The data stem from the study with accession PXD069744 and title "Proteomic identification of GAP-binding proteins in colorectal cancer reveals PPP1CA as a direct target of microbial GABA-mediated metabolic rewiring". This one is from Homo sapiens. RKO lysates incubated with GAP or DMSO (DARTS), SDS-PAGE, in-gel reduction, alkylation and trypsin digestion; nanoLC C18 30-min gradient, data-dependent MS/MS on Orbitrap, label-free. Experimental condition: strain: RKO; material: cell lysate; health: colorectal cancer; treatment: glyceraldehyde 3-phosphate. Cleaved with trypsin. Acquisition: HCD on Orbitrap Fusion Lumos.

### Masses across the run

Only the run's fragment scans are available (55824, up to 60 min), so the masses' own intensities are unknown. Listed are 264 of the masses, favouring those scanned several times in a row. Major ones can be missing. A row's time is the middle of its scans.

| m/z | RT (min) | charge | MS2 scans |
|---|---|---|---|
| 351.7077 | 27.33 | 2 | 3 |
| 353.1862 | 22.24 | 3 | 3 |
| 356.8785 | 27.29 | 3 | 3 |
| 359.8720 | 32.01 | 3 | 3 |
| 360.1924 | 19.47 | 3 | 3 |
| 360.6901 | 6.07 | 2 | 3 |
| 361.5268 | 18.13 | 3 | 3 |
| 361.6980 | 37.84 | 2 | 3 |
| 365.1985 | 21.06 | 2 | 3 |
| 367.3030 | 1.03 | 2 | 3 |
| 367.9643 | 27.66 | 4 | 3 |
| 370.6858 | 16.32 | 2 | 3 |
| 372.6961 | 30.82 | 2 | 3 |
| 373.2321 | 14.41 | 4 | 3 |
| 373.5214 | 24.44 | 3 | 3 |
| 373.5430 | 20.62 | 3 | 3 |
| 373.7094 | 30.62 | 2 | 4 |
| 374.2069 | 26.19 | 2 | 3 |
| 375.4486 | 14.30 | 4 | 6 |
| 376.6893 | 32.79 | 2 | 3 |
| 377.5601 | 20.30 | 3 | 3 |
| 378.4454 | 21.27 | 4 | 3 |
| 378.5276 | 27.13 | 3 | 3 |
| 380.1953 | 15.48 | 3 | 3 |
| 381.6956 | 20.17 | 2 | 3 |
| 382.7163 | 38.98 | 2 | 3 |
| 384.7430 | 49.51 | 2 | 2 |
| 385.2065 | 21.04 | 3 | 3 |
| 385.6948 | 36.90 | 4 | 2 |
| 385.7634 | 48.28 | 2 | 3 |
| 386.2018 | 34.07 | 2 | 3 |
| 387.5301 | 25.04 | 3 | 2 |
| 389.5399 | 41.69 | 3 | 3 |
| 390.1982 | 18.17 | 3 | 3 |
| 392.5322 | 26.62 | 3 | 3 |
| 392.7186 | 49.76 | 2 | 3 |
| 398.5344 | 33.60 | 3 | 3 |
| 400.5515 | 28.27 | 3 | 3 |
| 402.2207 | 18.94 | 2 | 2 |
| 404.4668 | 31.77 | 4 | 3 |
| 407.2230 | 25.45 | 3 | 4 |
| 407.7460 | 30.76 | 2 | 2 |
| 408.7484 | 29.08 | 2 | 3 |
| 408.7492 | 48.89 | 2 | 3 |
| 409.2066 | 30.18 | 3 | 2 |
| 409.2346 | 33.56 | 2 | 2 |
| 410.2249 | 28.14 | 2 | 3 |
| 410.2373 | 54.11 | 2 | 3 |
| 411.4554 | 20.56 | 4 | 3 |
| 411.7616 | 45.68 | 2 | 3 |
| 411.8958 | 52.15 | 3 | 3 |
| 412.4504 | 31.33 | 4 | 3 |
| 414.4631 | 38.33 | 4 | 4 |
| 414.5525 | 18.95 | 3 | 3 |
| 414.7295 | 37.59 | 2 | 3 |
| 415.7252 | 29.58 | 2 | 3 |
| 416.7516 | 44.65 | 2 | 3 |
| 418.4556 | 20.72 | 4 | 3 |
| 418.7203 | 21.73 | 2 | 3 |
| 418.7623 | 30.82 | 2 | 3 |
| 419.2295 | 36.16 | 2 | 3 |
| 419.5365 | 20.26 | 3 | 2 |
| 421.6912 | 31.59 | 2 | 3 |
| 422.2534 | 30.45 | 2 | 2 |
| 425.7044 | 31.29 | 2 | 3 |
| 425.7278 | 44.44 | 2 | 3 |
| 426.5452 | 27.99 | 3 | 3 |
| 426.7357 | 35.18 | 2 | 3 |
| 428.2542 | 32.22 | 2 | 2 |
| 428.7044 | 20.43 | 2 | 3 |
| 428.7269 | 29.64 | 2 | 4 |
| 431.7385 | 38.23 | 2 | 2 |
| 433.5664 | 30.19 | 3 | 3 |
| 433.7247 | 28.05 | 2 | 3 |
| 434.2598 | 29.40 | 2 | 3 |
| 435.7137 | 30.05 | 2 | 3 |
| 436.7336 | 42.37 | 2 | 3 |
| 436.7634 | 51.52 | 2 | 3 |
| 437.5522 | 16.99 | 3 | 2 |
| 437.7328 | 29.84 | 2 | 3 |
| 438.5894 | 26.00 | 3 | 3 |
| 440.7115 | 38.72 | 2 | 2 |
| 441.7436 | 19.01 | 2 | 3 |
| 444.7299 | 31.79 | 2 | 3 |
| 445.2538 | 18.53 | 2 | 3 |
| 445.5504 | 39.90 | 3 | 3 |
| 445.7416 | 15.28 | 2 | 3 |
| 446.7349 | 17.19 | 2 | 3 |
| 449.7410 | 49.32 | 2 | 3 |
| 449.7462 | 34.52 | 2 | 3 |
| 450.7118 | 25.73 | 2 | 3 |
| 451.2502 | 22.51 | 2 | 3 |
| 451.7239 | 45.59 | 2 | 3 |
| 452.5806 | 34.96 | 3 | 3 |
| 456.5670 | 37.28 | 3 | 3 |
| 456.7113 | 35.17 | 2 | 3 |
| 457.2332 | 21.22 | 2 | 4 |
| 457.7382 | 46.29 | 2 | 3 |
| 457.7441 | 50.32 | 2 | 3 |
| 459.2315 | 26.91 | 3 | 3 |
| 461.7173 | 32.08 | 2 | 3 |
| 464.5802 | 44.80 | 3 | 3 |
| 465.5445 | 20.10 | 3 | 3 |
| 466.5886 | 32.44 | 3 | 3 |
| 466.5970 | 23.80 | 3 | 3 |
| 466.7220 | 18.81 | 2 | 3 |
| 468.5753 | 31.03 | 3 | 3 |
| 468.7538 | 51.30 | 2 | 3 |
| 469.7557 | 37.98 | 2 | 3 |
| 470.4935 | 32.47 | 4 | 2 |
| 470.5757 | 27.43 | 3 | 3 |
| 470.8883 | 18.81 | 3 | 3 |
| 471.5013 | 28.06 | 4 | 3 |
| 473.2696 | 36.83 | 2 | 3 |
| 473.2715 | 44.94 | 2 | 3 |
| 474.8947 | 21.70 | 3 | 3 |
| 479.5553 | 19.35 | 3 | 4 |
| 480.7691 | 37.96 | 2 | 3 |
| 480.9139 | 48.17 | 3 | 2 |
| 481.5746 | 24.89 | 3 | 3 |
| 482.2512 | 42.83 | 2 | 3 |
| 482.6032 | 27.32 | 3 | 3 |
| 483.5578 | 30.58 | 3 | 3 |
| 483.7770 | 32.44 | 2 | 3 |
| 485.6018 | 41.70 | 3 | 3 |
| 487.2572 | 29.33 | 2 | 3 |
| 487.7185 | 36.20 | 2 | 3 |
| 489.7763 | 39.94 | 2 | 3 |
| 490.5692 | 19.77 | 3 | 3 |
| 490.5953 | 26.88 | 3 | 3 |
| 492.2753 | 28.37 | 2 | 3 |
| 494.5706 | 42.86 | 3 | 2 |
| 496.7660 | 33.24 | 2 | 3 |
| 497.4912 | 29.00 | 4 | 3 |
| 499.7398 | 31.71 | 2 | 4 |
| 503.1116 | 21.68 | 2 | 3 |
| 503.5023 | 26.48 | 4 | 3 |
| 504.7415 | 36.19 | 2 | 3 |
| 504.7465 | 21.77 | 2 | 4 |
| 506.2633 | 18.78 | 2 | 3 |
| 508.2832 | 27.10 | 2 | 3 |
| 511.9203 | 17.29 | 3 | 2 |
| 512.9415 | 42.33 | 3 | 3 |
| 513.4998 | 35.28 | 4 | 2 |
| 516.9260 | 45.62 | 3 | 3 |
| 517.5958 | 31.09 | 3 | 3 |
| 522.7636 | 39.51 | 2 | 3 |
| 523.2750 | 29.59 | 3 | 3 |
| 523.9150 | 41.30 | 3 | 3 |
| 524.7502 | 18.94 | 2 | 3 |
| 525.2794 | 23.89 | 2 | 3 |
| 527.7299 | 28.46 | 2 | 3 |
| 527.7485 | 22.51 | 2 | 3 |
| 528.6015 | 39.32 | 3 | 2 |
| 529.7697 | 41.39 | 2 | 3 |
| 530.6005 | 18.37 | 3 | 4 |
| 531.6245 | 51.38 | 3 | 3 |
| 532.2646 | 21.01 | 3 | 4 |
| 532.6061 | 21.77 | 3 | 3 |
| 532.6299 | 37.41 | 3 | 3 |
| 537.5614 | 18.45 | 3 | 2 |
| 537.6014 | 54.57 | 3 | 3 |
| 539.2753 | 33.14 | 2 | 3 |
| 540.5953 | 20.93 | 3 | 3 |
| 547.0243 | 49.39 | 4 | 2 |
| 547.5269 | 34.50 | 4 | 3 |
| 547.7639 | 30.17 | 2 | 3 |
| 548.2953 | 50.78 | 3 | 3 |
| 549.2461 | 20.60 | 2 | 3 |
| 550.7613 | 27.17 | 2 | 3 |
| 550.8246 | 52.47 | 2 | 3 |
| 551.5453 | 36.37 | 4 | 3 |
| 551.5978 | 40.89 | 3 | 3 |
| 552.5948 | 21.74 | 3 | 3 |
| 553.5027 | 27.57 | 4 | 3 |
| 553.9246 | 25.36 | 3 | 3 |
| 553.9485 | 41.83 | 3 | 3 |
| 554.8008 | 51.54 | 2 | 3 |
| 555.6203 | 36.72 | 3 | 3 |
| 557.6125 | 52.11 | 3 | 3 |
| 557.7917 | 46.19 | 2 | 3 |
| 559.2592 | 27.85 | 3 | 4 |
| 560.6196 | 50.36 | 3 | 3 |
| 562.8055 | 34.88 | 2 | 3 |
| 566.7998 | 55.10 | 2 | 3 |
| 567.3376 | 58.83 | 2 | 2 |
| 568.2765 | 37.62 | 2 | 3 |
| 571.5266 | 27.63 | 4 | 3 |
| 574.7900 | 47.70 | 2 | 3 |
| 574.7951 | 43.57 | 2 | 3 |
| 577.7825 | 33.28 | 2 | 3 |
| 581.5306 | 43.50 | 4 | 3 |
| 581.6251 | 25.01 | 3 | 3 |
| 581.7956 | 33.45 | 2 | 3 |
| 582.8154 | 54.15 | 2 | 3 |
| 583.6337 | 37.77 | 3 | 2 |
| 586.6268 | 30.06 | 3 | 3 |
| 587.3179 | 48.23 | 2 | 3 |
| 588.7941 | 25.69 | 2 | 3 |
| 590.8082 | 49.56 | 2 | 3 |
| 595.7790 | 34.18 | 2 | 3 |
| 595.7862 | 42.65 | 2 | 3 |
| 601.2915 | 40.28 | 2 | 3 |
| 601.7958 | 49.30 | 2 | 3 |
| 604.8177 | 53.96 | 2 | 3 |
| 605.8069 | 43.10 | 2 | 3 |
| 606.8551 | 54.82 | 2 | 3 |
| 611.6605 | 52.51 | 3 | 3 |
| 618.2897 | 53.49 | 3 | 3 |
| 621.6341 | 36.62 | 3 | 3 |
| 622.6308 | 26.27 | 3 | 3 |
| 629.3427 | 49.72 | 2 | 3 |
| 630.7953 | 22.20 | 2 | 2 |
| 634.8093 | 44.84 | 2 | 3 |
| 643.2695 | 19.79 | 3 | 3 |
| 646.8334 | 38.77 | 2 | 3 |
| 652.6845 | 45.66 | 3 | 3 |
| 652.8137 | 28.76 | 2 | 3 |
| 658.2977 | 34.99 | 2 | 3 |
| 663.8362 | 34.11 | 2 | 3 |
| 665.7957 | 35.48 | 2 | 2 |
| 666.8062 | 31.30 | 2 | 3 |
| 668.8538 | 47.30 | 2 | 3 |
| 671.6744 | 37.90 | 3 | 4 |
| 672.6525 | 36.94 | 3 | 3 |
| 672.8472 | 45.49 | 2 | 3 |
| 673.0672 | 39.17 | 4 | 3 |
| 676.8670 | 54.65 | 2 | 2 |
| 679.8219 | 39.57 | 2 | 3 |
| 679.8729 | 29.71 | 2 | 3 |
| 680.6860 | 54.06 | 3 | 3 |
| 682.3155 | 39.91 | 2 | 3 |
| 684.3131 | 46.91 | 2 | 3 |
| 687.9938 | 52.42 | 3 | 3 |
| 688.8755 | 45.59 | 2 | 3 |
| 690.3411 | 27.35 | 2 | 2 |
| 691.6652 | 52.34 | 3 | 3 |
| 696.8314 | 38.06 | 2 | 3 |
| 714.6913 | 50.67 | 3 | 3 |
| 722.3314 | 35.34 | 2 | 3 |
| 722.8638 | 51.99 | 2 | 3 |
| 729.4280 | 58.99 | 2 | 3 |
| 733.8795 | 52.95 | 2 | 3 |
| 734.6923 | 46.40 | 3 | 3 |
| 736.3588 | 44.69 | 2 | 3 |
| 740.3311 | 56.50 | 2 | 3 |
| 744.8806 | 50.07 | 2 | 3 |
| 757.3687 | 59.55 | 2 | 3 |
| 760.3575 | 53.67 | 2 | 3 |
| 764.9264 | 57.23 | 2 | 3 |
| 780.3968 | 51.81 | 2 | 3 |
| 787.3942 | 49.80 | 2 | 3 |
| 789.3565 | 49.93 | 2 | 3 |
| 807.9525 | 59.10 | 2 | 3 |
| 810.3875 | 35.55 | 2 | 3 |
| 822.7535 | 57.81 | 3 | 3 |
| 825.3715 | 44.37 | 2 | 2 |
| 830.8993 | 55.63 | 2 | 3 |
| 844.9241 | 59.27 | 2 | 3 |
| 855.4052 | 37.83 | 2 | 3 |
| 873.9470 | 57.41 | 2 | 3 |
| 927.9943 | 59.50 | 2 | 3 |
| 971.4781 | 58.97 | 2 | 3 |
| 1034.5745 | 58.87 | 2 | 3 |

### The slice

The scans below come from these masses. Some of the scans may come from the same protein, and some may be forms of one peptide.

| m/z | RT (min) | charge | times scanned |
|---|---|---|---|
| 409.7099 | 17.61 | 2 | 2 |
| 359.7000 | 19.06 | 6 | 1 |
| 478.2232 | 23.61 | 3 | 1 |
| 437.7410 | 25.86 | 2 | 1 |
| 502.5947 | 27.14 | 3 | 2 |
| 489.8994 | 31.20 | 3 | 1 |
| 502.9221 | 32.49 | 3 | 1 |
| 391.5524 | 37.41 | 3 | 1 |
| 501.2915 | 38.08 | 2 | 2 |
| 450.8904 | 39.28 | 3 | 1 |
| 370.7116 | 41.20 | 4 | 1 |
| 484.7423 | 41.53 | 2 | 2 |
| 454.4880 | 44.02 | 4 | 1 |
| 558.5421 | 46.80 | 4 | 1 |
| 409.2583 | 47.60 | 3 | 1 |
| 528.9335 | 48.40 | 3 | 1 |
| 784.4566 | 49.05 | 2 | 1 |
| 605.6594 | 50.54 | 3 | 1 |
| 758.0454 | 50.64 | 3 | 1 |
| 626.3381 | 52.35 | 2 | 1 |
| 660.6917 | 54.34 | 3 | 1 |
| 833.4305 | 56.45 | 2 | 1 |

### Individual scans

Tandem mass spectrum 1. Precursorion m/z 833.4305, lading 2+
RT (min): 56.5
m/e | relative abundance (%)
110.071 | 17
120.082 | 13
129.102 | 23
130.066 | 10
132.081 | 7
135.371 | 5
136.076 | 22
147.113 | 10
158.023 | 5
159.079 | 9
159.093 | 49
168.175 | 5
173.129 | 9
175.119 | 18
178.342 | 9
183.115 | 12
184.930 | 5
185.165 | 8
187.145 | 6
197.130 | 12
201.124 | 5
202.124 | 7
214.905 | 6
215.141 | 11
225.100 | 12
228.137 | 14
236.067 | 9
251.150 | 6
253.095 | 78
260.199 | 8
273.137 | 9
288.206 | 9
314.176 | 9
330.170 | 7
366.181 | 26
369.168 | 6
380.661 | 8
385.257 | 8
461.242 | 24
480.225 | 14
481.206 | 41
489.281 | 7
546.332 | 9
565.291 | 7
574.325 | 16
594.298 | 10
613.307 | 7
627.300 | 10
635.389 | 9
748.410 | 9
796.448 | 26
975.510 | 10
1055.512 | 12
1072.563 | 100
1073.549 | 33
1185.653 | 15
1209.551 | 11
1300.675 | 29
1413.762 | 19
Sequence: DHIN[Deamidated]LPGFSGQNPLR - secure
Source protein: Purine nucleoside phosphorylase (PNP, P00491)
Peaks accounted for:
175.12  y1 +R
288.21  y2 +L
385.26  y3 +P
975.51  y9
1072.56  y10 +P
1185.65  y11 +L
1300.68  y12 +N[Deamidated]
1413.76  y13 +I
253.10  b2 +DH
366.18  b3 +I
481.21  b4 +N[Deamidated]
594.30  b5 +L
225.10  a2
110.07  imm H
120.08  imm F

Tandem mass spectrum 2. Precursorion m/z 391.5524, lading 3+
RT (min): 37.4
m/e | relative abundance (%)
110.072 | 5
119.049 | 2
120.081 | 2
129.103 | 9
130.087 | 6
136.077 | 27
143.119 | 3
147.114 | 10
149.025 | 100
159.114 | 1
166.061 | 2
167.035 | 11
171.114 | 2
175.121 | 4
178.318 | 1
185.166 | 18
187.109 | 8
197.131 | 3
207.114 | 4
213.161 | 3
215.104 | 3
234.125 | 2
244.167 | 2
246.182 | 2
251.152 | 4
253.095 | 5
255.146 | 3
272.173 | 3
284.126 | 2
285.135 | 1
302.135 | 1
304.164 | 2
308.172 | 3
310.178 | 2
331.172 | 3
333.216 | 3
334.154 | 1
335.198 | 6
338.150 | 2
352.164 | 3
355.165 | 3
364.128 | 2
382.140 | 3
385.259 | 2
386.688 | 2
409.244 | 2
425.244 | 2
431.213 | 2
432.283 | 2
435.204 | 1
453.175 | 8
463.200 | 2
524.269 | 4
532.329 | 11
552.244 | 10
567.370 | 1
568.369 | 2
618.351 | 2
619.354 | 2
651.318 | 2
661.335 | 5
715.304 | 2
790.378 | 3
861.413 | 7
Sequence: VLVAQ[Deamidated]HDVYK - secure
Source protein: Electron transfer flavoprotein subunit alpha, mitochondrial (ETFA, P13804)
Peaks accounted for:
147.11  y1 +K
310.18  y2 +Y
409.24  y3 +V
524.27  y4 +D
661.34  y5 +H
331.17  y5^2+
790.38  y6 +Q[Deamidated]
861.41  y7 +A
431.21  y7^2+
213.16  b2 +VL
129.10  y1-18
130.09  y1-17
386.69  y6-18^2+
185.17  a2
338.15  int. AQ[Deamidated]H
352.16  int. HDV
382.14  int. Q[Deamidated]HD
453.18  int. AQ[Deamidated]HD
110.07  imm H
136.08  imm Y

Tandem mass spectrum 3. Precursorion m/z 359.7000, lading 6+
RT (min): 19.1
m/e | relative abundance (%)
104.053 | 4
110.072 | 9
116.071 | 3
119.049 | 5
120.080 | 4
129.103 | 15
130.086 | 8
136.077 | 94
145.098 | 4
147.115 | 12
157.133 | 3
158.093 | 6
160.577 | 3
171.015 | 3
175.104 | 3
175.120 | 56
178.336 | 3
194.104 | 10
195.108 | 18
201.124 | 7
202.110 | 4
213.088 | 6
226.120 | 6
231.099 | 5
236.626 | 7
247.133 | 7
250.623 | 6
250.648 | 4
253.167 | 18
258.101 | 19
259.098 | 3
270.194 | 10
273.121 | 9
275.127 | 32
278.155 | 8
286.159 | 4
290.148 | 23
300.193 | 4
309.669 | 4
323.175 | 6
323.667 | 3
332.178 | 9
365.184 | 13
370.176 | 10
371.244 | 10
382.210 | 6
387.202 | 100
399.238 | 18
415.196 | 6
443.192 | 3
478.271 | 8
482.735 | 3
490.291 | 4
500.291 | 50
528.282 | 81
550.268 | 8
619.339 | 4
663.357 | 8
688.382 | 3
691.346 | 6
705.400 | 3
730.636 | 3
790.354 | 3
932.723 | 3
Sequence: no peptide assigned

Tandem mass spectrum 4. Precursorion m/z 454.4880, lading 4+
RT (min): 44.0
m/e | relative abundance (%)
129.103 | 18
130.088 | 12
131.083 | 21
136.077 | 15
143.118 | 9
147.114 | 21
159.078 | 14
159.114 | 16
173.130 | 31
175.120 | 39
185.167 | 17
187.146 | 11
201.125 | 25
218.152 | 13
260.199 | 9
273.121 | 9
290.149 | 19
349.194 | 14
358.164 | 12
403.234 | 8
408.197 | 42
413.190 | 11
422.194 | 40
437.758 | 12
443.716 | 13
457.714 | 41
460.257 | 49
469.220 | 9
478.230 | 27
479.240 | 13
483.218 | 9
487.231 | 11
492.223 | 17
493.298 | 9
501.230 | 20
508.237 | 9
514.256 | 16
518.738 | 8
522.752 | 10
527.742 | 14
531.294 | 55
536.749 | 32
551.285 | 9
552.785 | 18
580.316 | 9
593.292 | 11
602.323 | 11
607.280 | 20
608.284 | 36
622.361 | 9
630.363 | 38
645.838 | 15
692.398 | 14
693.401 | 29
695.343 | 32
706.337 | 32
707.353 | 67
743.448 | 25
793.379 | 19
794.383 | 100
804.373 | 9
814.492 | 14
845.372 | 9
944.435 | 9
Sequence: GTSDRPYSHALVAGIDR - secure
Source protein: Large ribosomal subunit protein eL27 (RPL27, P61353)
Peaks accounted for:
175.12  y1 +R
290.15  y2 +D
403.23  y3 +I
460.26  y4 +G
531.29  y5 +A
630.36  y6 +V
743.45  y7 +L
814.49  y8 +A
159.08  b2 +GT
501.23  b9^2+
536.75  b10^2+ +A
593.29  b11^2+ +L
273.12  y2-17
492.22  b9-18^2+
527.74  b10-18^2+
131.08  a2
136.08  imm Y

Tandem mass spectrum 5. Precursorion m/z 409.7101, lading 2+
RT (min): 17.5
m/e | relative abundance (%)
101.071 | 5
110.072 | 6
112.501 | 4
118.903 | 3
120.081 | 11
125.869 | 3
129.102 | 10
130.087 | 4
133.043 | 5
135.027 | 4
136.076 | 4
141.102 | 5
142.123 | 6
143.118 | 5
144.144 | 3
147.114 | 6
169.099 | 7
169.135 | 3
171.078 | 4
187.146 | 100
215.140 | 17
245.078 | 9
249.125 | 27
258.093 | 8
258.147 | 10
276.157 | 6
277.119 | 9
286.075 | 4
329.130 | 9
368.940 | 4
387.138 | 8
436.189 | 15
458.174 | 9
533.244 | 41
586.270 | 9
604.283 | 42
Sequence: TIAPC[Carbamidomethyl]Q[Deamidated]K - secure
Source protein: Stress-70 protein, mitochondrial (HSPA9, P38646)
Peaks accounted for:
147.11  y1 +K
276.16  y2 +Q[Deamidated]
436.19  y3 +C[Carbamidomethyl]
533.24  y4 +P
604.28  y5 +A
215.14  b2 +TI
129.10  y1-18
130.09  y1-17
258.15  y2-18
187.15  a2
141.10  int. AP-28
169.10  int. AP
258.09  int. PC[Carbamidomethyl]
329.13  int. APC[Carbamidomethyl]
387.14  int. PC[Carbamidomethyl]Q[Deamidated]
458.17  int. APC[Carbamidomethyl]Q[Deamidated]
133.04  imm C(cam)

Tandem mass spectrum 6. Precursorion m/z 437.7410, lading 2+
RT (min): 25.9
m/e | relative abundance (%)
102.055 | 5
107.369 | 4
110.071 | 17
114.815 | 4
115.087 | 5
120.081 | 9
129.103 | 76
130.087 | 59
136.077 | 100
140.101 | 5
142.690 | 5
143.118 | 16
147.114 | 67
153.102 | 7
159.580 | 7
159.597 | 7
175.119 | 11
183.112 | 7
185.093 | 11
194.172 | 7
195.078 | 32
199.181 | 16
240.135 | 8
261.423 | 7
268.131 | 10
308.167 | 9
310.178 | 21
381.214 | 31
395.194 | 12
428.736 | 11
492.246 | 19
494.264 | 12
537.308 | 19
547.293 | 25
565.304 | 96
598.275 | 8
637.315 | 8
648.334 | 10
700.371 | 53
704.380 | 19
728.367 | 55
Sequence: no confident match

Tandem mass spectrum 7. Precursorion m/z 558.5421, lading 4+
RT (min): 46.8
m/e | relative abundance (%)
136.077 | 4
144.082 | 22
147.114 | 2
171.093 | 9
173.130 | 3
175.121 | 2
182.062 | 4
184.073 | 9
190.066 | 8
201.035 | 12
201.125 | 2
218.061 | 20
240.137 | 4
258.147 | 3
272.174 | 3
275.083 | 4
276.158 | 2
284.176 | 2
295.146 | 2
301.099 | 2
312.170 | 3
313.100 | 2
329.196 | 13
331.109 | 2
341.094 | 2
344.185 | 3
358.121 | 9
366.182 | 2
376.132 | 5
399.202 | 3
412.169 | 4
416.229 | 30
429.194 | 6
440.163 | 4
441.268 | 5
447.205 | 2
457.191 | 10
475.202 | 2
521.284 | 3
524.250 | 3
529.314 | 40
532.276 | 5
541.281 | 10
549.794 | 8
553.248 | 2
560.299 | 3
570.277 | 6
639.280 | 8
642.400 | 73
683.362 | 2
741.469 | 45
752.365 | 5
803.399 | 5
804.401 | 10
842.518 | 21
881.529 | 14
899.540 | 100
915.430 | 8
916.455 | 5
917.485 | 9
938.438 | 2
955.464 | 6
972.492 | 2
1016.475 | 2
Sequence: FDQLALDSPKGC[Carbamidomethyl]GTVLLSGPR - probable
Source protein: Large ribosomal subunit protein eL18 (RPL18, Q07020)
Peaks accounted for:
175.12  y1 +R
272.17  y2 +P
329.20  y3 +G
416.23  y4 +S
529.31  y5 +L
642.40  y6 +L
741.47  y7 +V
842.52  y8 +T
899.54  y9 +G
803.40  b7
312.17  y3-17
399.20  y4-17
881.53  y9-18
441.27  y9-18^2+
521.28  y10-18^2+
549.79  y11-18^2+
173.13  int. TV-28
190.07  int. GC[Carbamidomethyl]-28
201.13  int. TV
218.06  int. GC[Carbamidomethyl]
240.14  int. GTV-18
258.15  int. GTV
275.08  int. GC[Carbamidomethyl]G
376.13  int. GC[Carbamidomethyl]GT

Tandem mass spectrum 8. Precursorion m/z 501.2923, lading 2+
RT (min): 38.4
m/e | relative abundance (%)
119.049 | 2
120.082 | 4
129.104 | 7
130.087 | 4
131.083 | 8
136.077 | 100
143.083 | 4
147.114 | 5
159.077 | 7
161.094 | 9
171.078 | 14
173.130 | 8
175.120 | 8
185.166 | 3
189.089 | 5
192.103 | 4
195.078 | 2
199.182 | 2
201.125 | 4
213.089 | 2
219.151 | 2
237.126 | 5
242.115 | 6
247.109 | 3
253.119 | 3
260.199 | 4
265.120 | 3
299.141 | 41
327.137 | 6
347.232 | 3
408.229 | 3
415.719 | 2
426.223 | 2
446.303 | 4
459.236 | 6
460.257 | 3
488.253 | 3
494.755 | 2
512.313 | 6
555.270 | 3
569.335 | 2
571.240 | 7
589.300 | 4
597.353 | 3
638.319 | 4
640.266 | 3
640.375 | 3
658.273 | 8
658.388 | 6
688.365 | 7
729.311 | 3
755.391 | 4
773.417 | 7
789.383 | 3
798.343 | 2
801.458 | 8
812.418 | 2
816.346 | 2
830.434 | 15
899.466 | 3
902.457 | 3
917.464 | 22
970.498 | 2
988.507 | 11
Sequence: TVIVTPSQ[Deamidated]R - uncertain
Source protein: Phosphoenolpyruvate carboxykinase [GTP], mitochondrial (PCK2, Q16822), if the peptide is right
Peaks accounted for:
175.12  y1 +R
488.25  y4 +PSQ[Deamidated]
589.30  y5 +T
688.37  y6 +V
801.46  y7 +I
201.13  b2 +TV
173.13  a2

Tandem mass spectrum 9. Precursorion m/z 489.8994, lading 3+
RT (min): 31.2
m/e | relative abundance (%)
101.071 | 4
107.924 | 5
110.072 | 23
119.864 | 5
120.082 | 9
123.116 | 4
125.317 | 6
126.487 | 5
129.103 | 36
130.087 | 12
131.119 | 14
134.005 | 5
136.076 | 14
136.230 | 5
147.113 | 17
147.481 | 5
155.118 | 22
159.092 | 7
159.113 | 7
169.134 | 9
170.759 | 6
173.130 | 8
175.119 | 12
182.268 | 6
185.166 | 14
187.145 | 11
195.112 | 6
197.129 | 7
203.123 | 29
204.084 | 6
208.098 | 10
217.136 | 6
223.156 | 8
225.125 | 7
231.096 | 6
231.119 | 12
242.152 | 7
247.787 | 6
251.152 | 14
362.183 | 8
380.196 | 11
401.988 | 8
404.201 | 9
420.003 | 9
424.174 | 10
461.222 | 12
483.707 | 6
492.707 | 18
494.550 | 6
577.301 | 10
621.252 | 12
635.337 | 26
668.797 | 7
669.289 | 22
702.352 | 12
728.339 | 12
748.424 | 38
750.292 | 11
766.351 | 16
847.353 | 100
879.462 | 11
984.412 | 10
Sequence: LQEIHPEC[Carbamidomethyl]GPC[Carbamidomethyl]K - secure
Source protein: General transcription factor 3C polypeptide 1 (GTF3C1, Q12789)
Peaks accounted for:
147.11  y1 +K
404.20  y3 +PC[Carbamidomethyl]
461.22  y4 +G
621.25  y5 +C[Carbamidomethyl]
750.29  y6 +E
847.35  y7 +P
424.17  y7^2+
984.41  y8 +H
492.71  y8^2+
242.15  b2 +LQ
129.10  y1-18
130.09  y1-17
483.71  y8-18^2+
668.80  y11-18^2+
669.29  y11-17^2+
225.13  b2-17
362.18  int. EIH-18
380.20  int. EIH
101.07  imm Q
110.07  imm H

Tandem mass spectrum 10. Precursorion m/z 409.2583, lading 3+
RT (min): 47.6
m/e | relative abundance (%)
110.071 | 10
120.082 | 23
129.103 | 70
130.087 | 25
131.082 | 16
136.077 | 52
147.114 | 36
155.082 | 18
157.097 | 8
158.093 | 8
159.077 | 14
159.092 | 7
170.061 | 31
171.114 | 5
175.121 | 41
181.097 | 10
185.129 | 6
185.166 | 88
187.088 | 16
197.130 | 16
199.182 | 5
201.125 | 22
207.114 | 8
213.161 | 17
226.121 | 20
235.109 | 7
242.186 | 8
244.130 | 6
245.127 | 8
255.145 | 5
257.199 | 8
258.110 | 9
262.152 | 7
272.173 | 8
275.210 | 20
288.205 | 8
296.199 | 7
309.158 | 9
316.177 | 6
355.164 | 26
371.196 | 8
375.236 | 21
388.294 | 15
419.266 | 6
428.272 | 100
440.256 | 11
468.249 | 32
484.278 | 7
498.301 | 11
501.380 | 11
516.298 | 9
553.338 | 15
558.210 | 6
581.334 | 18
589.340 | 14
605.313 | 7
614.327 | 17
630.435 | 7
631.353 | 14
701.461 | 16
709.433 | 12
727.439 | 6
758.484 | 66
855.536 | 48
Sequence: LVGTPGAELLKK - secure
Source protein: Mitogen-activated protein kinase 14 (MAPK14, Q16539)
Peaks accounted for:
147.11  y1 +K
275.21  y2 +K
388.29  y3 +L
501.38  y4 +L
701.46  y6 +AE
758.48  y7 +G
855.54  y8 +P
428.27  y8^2+
213.16  b2 +LV
129.10  y1-18
130.09  y1-17
257.20  y2-18
419.27  y8-18^2+
498.30  y10-18^2+
185.17  a2
242.19  a3
226.12  int. PGA
258.11  int. GAE
355.16  int. PGAE
371.20  int. GAEL
468.25  int. PGAEL
581.33  int. PGAELL

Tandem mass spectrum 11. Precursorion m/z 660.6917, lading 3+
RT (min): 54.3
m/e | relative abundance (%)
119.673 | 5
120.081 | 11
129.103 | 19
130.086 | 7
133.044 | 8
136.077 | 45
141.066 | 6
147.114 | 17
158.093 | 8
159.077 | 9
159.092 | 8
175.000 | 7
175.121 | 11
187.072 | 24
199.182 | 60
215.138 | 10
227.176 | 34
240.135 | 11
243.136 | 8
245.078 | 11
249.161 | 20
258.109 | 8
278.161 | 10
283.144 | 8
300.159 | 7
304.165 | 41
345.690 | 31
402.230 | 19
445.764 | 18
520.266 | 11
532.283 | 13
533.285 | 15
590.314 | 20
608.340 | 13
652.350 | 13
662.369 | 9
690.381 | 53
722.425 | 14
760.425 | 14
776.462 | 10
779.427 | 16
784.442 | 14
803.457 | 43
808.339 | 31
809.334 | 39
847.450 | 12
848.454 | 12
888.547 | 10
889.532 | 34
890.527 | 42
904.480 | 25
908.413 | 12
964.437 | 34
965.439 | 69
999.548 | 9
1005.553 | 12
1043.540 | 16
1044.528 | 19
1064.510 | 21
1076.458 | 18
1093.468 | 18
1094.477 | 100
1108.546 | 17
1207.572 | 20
Sequence: HRPQ[Deamidated]VAIIC[Carbamidomethyl]GSGLGGLTDK - probable
Source protein: Purine nucleoside phosphorylase (PNP, P00491)
Peaks accounted for:
147.11  y1 +K
590.31  y6
760.43  y8 +GL
847.45  y9 +S
904.48  y10 +G
1064.51  y11 +C[Carbamidomethyl]
520.27  b4
345.69  b6^2+ +VA
803.46  b7 +I
402.23  b7^2+
129.10  y1-18
130.09  y1-17
300.16  int. Q[Deamidated]VA
133.04  imm C(cam)
848.45  y9 isotope

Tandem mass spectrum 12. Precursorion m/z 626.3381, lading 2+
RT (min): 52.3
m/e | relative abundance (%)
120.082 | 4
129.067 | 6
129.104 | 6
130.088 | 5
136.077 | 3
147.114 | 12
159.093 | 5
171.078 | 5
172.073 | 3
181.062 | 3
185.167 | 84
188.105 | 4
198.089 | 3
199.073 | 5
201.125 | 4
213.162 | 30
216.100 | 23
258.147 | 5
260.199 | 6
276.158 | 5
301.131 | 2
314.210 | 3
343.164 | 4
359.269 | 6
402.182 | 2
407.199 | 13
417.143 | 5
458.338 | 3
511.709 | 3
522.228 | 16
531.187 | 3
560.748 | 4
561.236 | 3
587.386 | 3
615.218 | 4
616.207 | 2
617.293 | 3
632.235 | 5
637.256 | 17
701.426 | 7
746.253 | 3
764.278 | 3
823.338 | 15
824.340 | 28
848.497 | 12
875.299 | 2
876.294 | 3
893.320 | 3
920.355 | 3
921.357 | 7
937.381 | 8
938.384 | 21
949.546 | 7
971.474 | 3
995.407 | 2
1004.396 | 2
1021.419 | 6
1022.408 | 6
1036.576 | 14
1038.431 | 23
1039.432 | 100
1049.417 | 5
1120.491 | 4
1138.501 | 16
Sequence: TNSTFNQ[Deamidated]VVLK - probable; alternatively TNSTFN[Deamidated]QVVLK - outside chance
Same sequence; the site is what is uncertain.
Source protein: Large ribosomal subunit protein eL18 (RPL18, Q07020)
Peaks accounted for, taking the likeliest candidate:
147.11  y1 +K
260.20  y2 +L
359.27  y3 +V
458.34  y4 +V
587.39  y5 +Q[Deamidated]
701.43  y6 +N
848.50  y7 +F
949.55  y8 +T
1036.58  y9 +S
216.10  b2 +TN
129.10  y1-18
130.09  y1-17
198.09  b2-18
199.07  b2-17
188.11  a2
120.08  imm F

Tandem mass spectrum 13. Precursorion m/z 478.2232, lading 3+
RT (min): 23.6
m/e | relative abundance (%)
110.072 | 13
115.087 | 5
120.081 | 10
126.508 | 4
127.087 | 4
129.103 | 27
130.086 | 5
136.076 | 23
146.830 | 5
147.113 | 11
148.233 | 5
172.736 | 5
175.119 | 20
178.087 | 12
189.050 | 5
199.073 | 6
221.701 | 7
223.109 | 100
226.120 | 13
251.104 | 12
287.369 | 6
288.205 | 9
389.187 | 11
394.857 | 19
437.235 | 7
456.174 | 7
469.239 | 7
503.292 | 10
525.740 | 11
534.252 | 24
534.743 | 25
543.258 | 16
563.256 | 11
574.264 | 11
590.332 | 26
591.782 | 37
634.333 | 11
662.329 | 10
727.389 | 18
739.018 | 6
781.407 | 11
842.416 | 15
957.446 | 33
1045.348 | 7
Sequence: SYPQDDHSNLTR - secure
Source protein: Phenylalanine--tRNA ligase, mitochondrial (FARS2, O95363)
Peaks accounted for:
175.12  y1 +R
503.29  y4 +NLT
590.33  y5 +S
727.39  y6 +H
842.42  y7 +D
957.45  y8 +D
543.26  y9^2+ +Q
591.78  y10^2+ +P
394.86  y10^3+
251.10  b2 +SY
534.25  y9-18^2+
534.74  y9-17^2+
223.11  a2
226.12  int. PQ
389.19  int. YPQ
456.17  int. PQDD
110.07  imm H
136.08  imm Y

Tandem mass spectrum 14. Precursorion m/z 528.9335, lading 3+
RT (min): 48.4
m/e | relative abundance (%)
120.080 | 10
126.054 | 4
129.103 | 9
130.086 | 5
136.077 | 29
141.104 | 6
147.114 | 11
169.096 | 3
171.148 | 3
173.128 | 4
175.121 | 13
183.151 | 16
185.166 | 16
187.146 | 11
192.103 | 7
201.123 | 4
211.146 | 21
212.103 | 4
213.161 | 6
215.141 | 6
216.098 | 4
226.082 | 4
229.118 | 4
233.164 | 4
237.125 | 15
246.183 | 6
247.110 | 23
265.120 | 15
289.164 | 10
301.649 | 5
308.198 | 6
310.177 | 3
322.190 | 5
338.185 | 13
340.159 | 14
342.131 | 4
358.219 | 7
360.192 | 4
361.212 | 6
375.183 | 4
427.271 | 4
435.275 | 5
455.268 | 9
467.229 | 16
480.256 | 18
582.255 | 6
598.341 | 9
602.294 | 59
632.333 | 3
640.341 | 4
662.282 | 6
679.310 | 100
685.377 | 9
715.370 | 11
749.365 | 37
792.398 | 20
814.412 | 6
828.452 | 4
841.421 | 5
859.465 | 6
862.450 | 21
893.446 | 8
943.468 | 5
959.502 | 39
Sequence: QVGEDPPLFPSENR - secure
Source protein: Transmembrane emp24 domain-containing protein 7 (TMED7, Q9Y3B3) (or a close relative)
Peaks accounted for:
175.12  y1 +R
289.16  y2 +N
602.29  y5 +PSE
301.65  y5^2+
749.37  y6 +F
375.18  y6^2+
862.45  y7 +L
959.50  y8 +P
480.26  y8^2+
183.15  int. PL-28
211.15  int. PL
308.20  int. PPL
342.13  int. EDP
358.22  int. PLF
455.27  int. PPLF
120.08  imm F

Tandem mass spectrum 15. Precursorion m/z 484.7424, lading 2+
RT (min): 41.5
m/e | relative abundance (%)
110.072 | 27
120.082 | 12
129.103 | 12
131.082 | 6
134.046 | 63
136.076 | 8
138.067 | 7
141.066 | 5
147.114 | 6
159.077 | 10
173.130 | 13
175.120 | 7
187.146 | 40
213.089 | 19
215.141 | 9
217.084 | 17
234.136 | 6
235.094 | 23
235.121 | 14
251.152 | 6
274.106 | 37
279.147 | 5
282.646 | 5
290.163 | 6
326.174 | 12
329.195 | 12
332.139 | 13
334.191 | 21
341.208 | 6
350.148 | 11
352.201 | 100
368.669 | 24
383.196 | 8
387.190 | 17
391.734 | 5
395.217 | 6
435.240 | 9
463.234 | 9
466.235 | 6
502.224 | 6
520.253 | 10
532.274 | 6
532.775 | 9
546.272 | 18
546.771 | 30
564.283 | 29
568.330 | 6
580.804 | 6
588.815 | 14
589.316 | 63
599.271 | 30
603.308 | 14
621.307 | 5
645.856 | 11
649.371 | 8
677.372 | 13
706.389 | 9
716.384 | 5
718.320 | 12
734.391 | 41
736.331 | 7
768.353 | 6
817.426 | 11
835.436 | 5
Sequence: HEVHQYR - probable
Source protein: Dual specificity protein phosphatase 22 (DUSP22, Q9NRW4)
Peaks accounted for:
175.12  y1 +R
466.24  y3 +QY
603.31  y4 +H
110.07  imm H
136.08  imm Y

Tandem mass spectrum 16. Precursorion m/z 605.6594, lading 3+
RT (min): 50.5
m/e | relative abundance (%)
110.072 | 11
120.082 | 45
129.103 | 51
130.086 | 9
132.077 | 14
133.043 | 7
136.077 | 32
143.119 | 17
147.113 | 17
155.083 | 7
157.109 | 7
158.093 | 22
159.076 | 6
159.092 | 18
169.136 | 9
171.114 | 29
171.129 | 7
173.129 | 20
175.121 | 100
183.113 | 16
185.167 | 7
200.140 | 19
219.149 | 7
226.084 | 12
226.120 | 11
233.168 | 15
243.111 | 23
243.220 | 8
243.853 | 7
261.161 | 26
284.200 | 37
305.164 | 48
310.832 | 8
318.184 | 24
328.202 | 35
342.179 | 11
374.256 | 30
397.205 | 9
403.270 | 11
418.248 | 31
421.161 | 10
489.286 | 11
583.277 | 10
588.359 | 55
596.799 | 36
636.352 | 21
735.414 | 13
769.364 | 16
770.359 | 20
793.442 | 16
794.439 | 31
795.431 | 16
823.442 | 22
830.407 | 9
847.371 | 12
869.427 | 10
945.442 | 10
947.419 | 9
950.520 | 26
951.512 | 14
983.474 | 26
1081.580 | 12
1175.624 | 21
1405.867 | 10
Sequence: NQVALNPQNTVFDAKR - secure
Source protein: Heat shock 70 kDa protein 1A (HSPA1A, P0DMV8)
Peaks accounted for:
175.12  y1 +R
374.26  y3 +AK
489.29  y4 +D
636.35  y5 +F
735.41  y6 +V
950.52  y8 +NT
1175.62  y10 +PQ
243.11  b2 +NQ
342.18  b3 +V
157.11  y1-18
158.09  y1-17
226.08  b2-17
284.20  int. VAL
120.08  imm F

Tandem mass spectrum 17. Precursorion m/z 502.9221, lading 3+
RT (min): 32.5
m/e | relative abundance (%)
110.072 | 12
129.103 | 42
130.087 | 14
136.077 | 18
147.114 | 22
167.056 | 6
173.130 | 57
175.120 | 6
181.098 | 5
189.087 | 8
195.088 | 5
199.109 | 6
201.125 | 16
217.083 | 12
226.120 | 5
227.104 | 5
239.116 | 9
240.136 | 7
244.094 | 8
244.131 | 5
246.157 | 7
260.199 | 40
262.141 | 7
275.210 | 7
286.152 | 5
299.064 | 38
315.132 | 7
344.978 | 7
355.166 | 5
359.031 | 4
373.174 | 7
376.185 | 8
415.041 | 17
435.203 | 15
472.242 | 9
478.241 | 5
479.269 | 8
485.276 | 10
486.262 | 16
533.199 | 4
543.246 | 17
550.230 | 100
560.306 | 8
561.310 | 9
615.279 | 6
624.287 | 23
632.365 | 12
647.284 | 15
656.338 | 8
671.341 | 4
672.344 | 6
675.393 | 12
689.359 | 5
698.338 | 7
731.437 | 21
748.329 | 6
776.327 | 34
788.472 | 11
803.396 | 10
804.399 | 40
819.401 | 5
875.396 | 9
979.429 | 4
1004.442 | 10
Sequence: RYDDPEVQ[Deamidated]KDIK - secure
Source protein: Stress-70 protein, mitochondrial (HSPA9, P38646)
Peaks accounted for:
147.11  y1 +K
260.20  y2 +I
632.37  y5 +Q[Deamidated]KD
731.44  y6 +V
479.27  y8^2+ +PE
435.20  b3 +RYD
550.23  b4 +D
647.28  b5 +P
776.33  b6 +E
875.40  b7 +V
1004.44  b8 +Q[Deamidated]
624.29  b10^2+ +KD
129.10  y1-18
130.09  y1-17
533.20  b4-17
615.28  b10-18^2+
748.33  a6
199.11  int. PE-28
227.10  int. PE
244.13  int. KD
373.17  int. Q[Deamidated]KD
472.24  int. VQ[Deamidated]KD
486.26  int. EVQ[Deamidated]K
698.34  int. PEVQ[Deamidated]KD
136.08  imm Y

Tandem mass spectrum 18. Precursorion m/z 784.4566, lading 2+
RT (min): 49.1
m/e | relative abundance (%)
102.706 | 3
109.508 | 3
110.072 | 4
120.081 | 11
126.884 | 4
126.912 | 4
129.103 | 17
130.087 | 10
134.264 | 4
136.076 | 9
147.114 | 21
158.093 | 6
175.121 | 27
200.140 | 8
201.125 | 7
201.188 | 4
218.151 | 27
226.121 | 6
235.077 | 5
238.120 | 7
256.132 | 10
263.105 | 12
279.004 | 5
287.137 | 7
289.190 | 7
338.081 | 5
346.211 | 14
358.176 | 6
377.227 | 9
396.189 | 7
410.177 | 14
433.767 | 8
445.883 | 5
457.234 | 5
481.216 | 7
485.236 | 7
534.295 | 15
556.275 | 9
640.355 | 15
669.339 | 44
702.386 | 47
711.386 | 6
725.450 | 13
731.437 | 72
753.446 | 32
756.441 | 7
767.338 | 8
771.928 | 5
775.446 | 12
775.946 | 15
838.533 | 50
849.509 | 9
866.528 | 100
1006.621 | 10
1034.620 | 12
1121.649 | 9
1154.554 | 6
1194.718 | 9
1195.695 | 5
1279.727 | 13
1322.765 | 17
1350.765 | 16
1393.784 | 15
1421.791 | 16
Sequence: RGALQNIIPASTGAAK - secure
Source protein: Glyceraldehyde-3-phosphate dehydrogenase (GAPDH, P04406)
Peaks accounted for:
147.11  y1 +K
218.15  y2 +A
289.19  y3 +A
346.21  y4 +G
534.30  y6 +ST
702.39  y8 +PA
640.36  b6
753.45  b7 +I
866.53  b8 +I
433.77  b8^2+
1034.62  b10 +PA
1121.65  b11 +S
1279.73  b13 +TG
1350.77  b14 +A
1421.79  b15 +A
129.10  y1-18
130.09  y1-17
200.14  y2-18
201.13  y2-17
1393.78  y15-18
849.51  b8-17
725.45  a7
838.53  a8
1006.62  a10
1322.77  a14
775.45  parent-18^2+
775.95  parent-17^2+
238.12  int. PAS-18
256.13  int. PAS
485.24  int. PASTGA

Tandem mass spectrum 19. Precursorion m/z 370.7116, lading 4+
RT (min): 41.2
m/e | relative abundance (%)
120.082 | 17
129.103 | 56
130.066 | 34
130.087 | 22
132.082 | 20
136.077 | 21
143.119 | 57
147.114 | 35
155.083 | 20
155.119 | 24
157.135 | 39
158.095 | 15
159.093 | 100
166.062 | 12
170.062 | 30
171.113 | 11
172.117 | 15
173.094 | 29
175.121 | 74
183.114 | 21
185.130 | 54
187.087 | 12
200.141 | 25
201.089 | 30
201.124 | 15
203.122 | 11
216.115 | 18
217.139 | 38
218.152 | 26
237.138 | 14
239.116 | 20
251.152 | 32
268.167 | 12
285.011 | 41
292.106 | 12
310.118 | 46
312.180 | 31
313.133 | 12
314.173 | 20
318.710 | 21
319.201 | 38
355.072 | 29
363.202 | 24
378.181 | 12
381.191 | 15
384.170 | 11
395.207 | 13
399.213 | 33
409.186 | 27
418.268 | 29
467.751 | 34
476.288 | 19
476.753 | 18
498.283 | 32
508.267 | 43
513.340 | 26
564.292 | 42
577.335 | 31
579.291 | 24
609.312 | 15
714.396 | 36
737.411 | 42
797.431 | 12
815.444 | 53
Sequence: AVMLLHTHTITSR - secure
Source protein: Stalled ribosome sensor GCN1 (GCN1, Q92616)
Peaks accounted for:
175.12  y1 +R
363.20  y3 +TS
476.29  y4 +I
577.34  y5 +T
714.40  y6 +H
815.44  y7 +T
476.75  y8^2+ +H
171.11  b2 +AV
158.10  y1-17
797.43  y7-18
467.75  y8-18^2+
143.12  a2

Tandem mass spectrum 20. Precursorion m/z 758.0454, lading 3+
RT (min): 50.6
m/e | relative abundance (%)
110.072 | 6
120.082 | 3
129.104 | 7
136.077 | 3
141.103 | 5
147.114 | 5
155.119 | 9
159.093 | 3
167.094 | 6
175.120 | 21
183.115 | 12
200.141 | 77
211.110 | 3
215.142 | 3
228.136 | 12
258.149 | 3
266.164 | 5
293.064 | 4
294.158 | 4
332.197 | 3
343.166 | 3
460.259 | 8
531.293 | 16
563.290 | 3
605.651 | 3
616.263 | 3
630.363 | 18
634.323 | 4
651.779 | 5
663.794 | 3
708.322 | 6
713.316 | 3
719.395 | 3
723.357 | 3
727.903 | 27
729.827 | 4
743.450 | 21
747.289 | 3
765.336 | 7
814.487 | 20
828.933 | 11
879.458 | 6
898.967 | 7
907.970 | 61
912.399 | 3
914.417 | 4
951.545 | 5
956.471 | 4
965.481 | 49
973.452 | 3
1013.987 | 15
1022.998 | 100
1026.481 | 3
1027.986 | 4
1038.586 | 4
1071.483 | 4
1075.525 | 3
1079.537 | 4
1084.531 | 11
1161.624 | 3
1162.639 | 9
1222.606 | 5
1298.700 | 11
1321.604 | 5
Against scan 4, this peptide measures about 457.19 Da heavier. Shared peaks include scan 4's y1, y4, y5, y6, y7 and y8. Shifted by that mass, divided by the ion's charge: that scan's b2 to 616.26 (b6 here), b9^2+ to 729.83 (b13^2+ here), b10^2+ to 765.34 (b14^2+ here).
Sequence: NIDDGTSDRPYSHALVAGIDR - secure
Source protein: Large ribosomal subunit protein eL27 (RPL27, P61353)
Peaks accounted for:
175.12  y1 +R
460.26  y4 +GID
531.29  y5 +A
630.36  y6 +V
743.45  y7 +L
814.49  y8 +A
951.55  y9 +H
1038.59  y10 +S
1298.70  y12 +PY
727.90  y13^2+ +R
828.93  y15^2+ +SD
879.46  y16^2+ +T
907.97  y17^2+ +G
965.48  y18^2+ +D
1023.00  y19^2+ +D
1079.54  y20^2+ +I
228.14  b2 +NI
343.17  b3 +D
616.26  b6 +DGT
1071.48  b10
729.83  b13^2+ +YSH
765.34  b14^2+ +A
719.40  y13-17^2+
898.97  y17-18^2+
956.47  y18-18^2+
1013.99  y19-18^2+
211.11  b2-17
200.14  a2
110.07  imm H
136.08  imm Y

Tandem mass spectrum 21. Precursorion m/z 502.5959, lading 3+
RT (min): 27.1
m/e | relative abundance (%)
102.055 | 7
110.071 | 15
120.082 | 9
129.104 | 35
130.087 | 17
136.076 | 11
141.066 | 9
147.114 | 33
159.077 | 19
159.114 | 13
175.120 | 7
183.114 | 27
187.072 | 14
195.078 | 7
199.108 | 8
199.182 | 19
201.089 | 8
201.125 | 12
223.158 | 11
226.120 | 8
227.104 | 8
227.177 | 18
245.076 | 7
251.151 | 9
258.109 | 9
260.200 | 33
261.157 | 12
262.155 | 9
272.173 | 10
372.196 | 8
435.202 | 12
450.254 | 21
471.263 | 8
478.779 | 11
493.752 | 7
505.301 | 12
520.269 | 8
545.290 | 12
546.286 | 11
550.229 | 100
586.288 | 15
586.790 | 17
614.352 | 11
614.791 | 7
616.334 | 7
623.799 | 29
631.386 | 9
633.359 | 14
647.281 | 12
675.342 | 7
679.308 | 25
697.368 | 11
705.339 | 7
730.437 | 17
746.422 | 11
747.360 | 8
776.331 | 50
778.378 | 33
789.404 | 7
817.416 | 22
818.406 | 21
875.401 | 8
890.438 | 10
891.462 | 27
Against scan 17, the neutral mass is about 0.98 Da lighter. Shared peaks include that scan's b3, b4, b5, b6, b7, y1 and y2. Moved by the same mass, divided by the ion's charge: that scan's b10^2+ to 623.80, y5 to 631.39, y8^2+ to 478.78.
Sequence: RYDDPEVQKDIK - secure
Source protein: Stress-70 protein, mitochondrial (HSPA9, P38646)
Peaks accounted for:
147.11  y1 +K
260.20  y2 +I
631.39  y5 +QKD
478.78  y8^2+ +PEV
675.34  y11^2+ +YDD
435.20  b3 +RYD
550.23  b4 +D
647.28  b5 +P
776.33  b6 +E
875.40  b7 +V
623.80  b10^2+ +QKD
129.10  y1-18
130.09  y1-17
614.35  y5-17
614.79  b10-18^2+
471.26  int. VQKD
102.06  imm E
136.08  imm Y

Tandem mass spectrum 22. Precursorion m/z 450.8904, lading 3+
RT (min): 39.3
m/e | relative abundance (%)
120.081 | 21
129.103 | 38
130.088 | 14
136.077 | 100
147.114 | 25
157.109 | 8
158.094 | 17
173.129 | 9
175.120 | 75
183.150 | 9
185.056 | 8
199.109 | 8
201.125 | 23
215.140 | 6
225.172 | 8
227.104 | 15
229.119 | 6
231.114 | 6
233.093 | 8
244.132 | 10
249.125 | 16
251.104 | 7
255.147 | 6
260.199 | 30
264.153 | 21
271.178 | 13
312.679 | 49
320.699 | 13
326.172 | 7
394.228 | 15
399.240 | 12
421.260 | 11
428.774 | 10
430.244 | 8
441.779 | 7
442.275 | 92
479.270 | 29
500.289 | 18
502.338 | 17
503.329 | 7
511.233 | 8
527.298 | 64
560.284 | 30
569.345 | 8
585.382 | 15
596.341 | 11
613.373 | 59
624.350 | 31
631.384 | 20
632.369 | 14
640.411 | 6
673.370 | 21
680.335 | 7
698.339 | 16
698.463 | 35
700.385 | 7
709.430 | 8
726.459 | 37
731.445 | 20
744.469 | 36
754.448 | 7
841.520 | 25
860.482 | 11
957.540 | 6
Compared with scan 17, the neutral mass is about 156.10 Da lighter. Shared peaks include that scan's y1, y2, y5, y6 and y8^2+.
Sequence: YDDPEVQ[Deamidated]KDIK - favoured
Source protein: Stress-70 protein, mitochondrial (HSPA9, P38646), if the peptide is right
Peaks accounted for:
147.11  y1 +K
260.20  y2 +I
503.33  y4 +KD
632.37  y5 +Q[Deamidated]
731.45  y6 +V
860.48  y7 +E
957.54  y8 +P
479.27  y8^2+
129.10  y1-18
130.09  y1-17
251.10  a2
136.08  imm Y

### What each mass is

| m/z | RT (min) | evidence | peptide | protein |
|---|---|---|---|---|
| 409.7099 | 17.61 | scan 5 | TIAPC[Carbamidomethyl]Q[Deamidated]K | HSPA9 |
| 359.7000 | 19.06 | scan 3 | unassigned | - |
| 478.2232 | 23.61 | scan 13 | SYPQDDHSNLTR | FARS2 |
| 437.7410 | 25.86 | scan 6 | unassigned | - |
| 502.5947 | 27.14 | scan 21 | RYDDPEVQKDIK | HSPA9 |
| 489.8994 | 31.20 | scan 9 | LQEIHPEC[Carbamidomethyl]GPC[Carbamidomethyl]K | GTF3C1 |
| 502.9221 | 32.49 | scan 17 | RYDDPEVQ[Deamidated]KDIK | HSPA9 |
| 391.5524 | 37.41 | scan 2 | VLVAQ[Deamidated]HDVYK | ETFA |
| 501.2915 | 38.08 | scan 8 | TVIVTPSQ[Deamidated]R (uncertain) | PCK2, if the peptide is right |
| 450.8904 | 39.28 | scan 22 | YDDPEVQ[Deamidated]KDIK (uncertain) | HSPA9, if the peptide is right |
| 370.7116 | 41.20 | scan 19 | AVMLLHTHTITSR | GCN1 |
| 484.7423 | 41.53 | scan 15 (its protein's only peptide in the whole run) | HEVHQYR | DUSP22 (rests on one peptide) |
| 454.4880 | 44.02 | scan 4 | GTSDRPYSHALVAGIDR | RPL27 |
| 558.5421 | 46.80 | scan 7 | FDQLALDSPKGC[Carbamidomethyl]GTVLLSGPR | RPL18 |
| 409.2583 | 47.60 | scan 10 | LVGTPGAELLKK | MAPK14 |
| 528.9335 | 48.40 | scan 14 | QVGEDPPLFPSENR | TMED7 (or a close relative) |
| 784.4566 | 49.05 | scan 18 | RGALQNIIPASTGAAK | GAPDH |
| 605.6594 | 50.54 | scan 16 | NQVALNPQNTVFDAKR | HSPA1A |
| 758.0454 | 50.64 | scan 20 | NIDDGTSDRPYSHALVAGIDR | RPL27 |
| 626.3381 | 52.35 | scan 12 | TNSTFNQ[Deamidated]VVLK (site uncertain) | RPL18 |
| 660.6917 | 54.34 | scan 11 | HRPQ[Deamidated]VAIIC[Carbamidomethyl]GSGLGGLTDK | PNP |
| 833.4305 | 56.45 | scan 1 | DHIN[Deamidated]LPGFSGQNPLR | PNP |

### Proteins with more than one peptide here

- Scans 1 and 11: 2 peptides of Purine nucleoside phosphorylase (PNP, P00491). These scans cover residues 23-41 and 134-148 of its 289 residues.
- Scans 4 and 20: 2 peptides of Large ribosomal subunit protein eL27 (RPL27, P61353). These scans cover residues 28-48 of its 136 residues.
- Scans 5, 17 and 21: 2 peptides of Stress-70 protein, mitochondrial (HSPA9, P38646). These scans cover residues 127-138 and 362-368 of its 679 residues. Scan 22 may belong here too.
- Scans 7 and 12: 2 peptides of Large ribosomal subunit protein eL18 (RPL18, Q07020). These scans cover residues 39-49 and 123-143 of its 188 residues.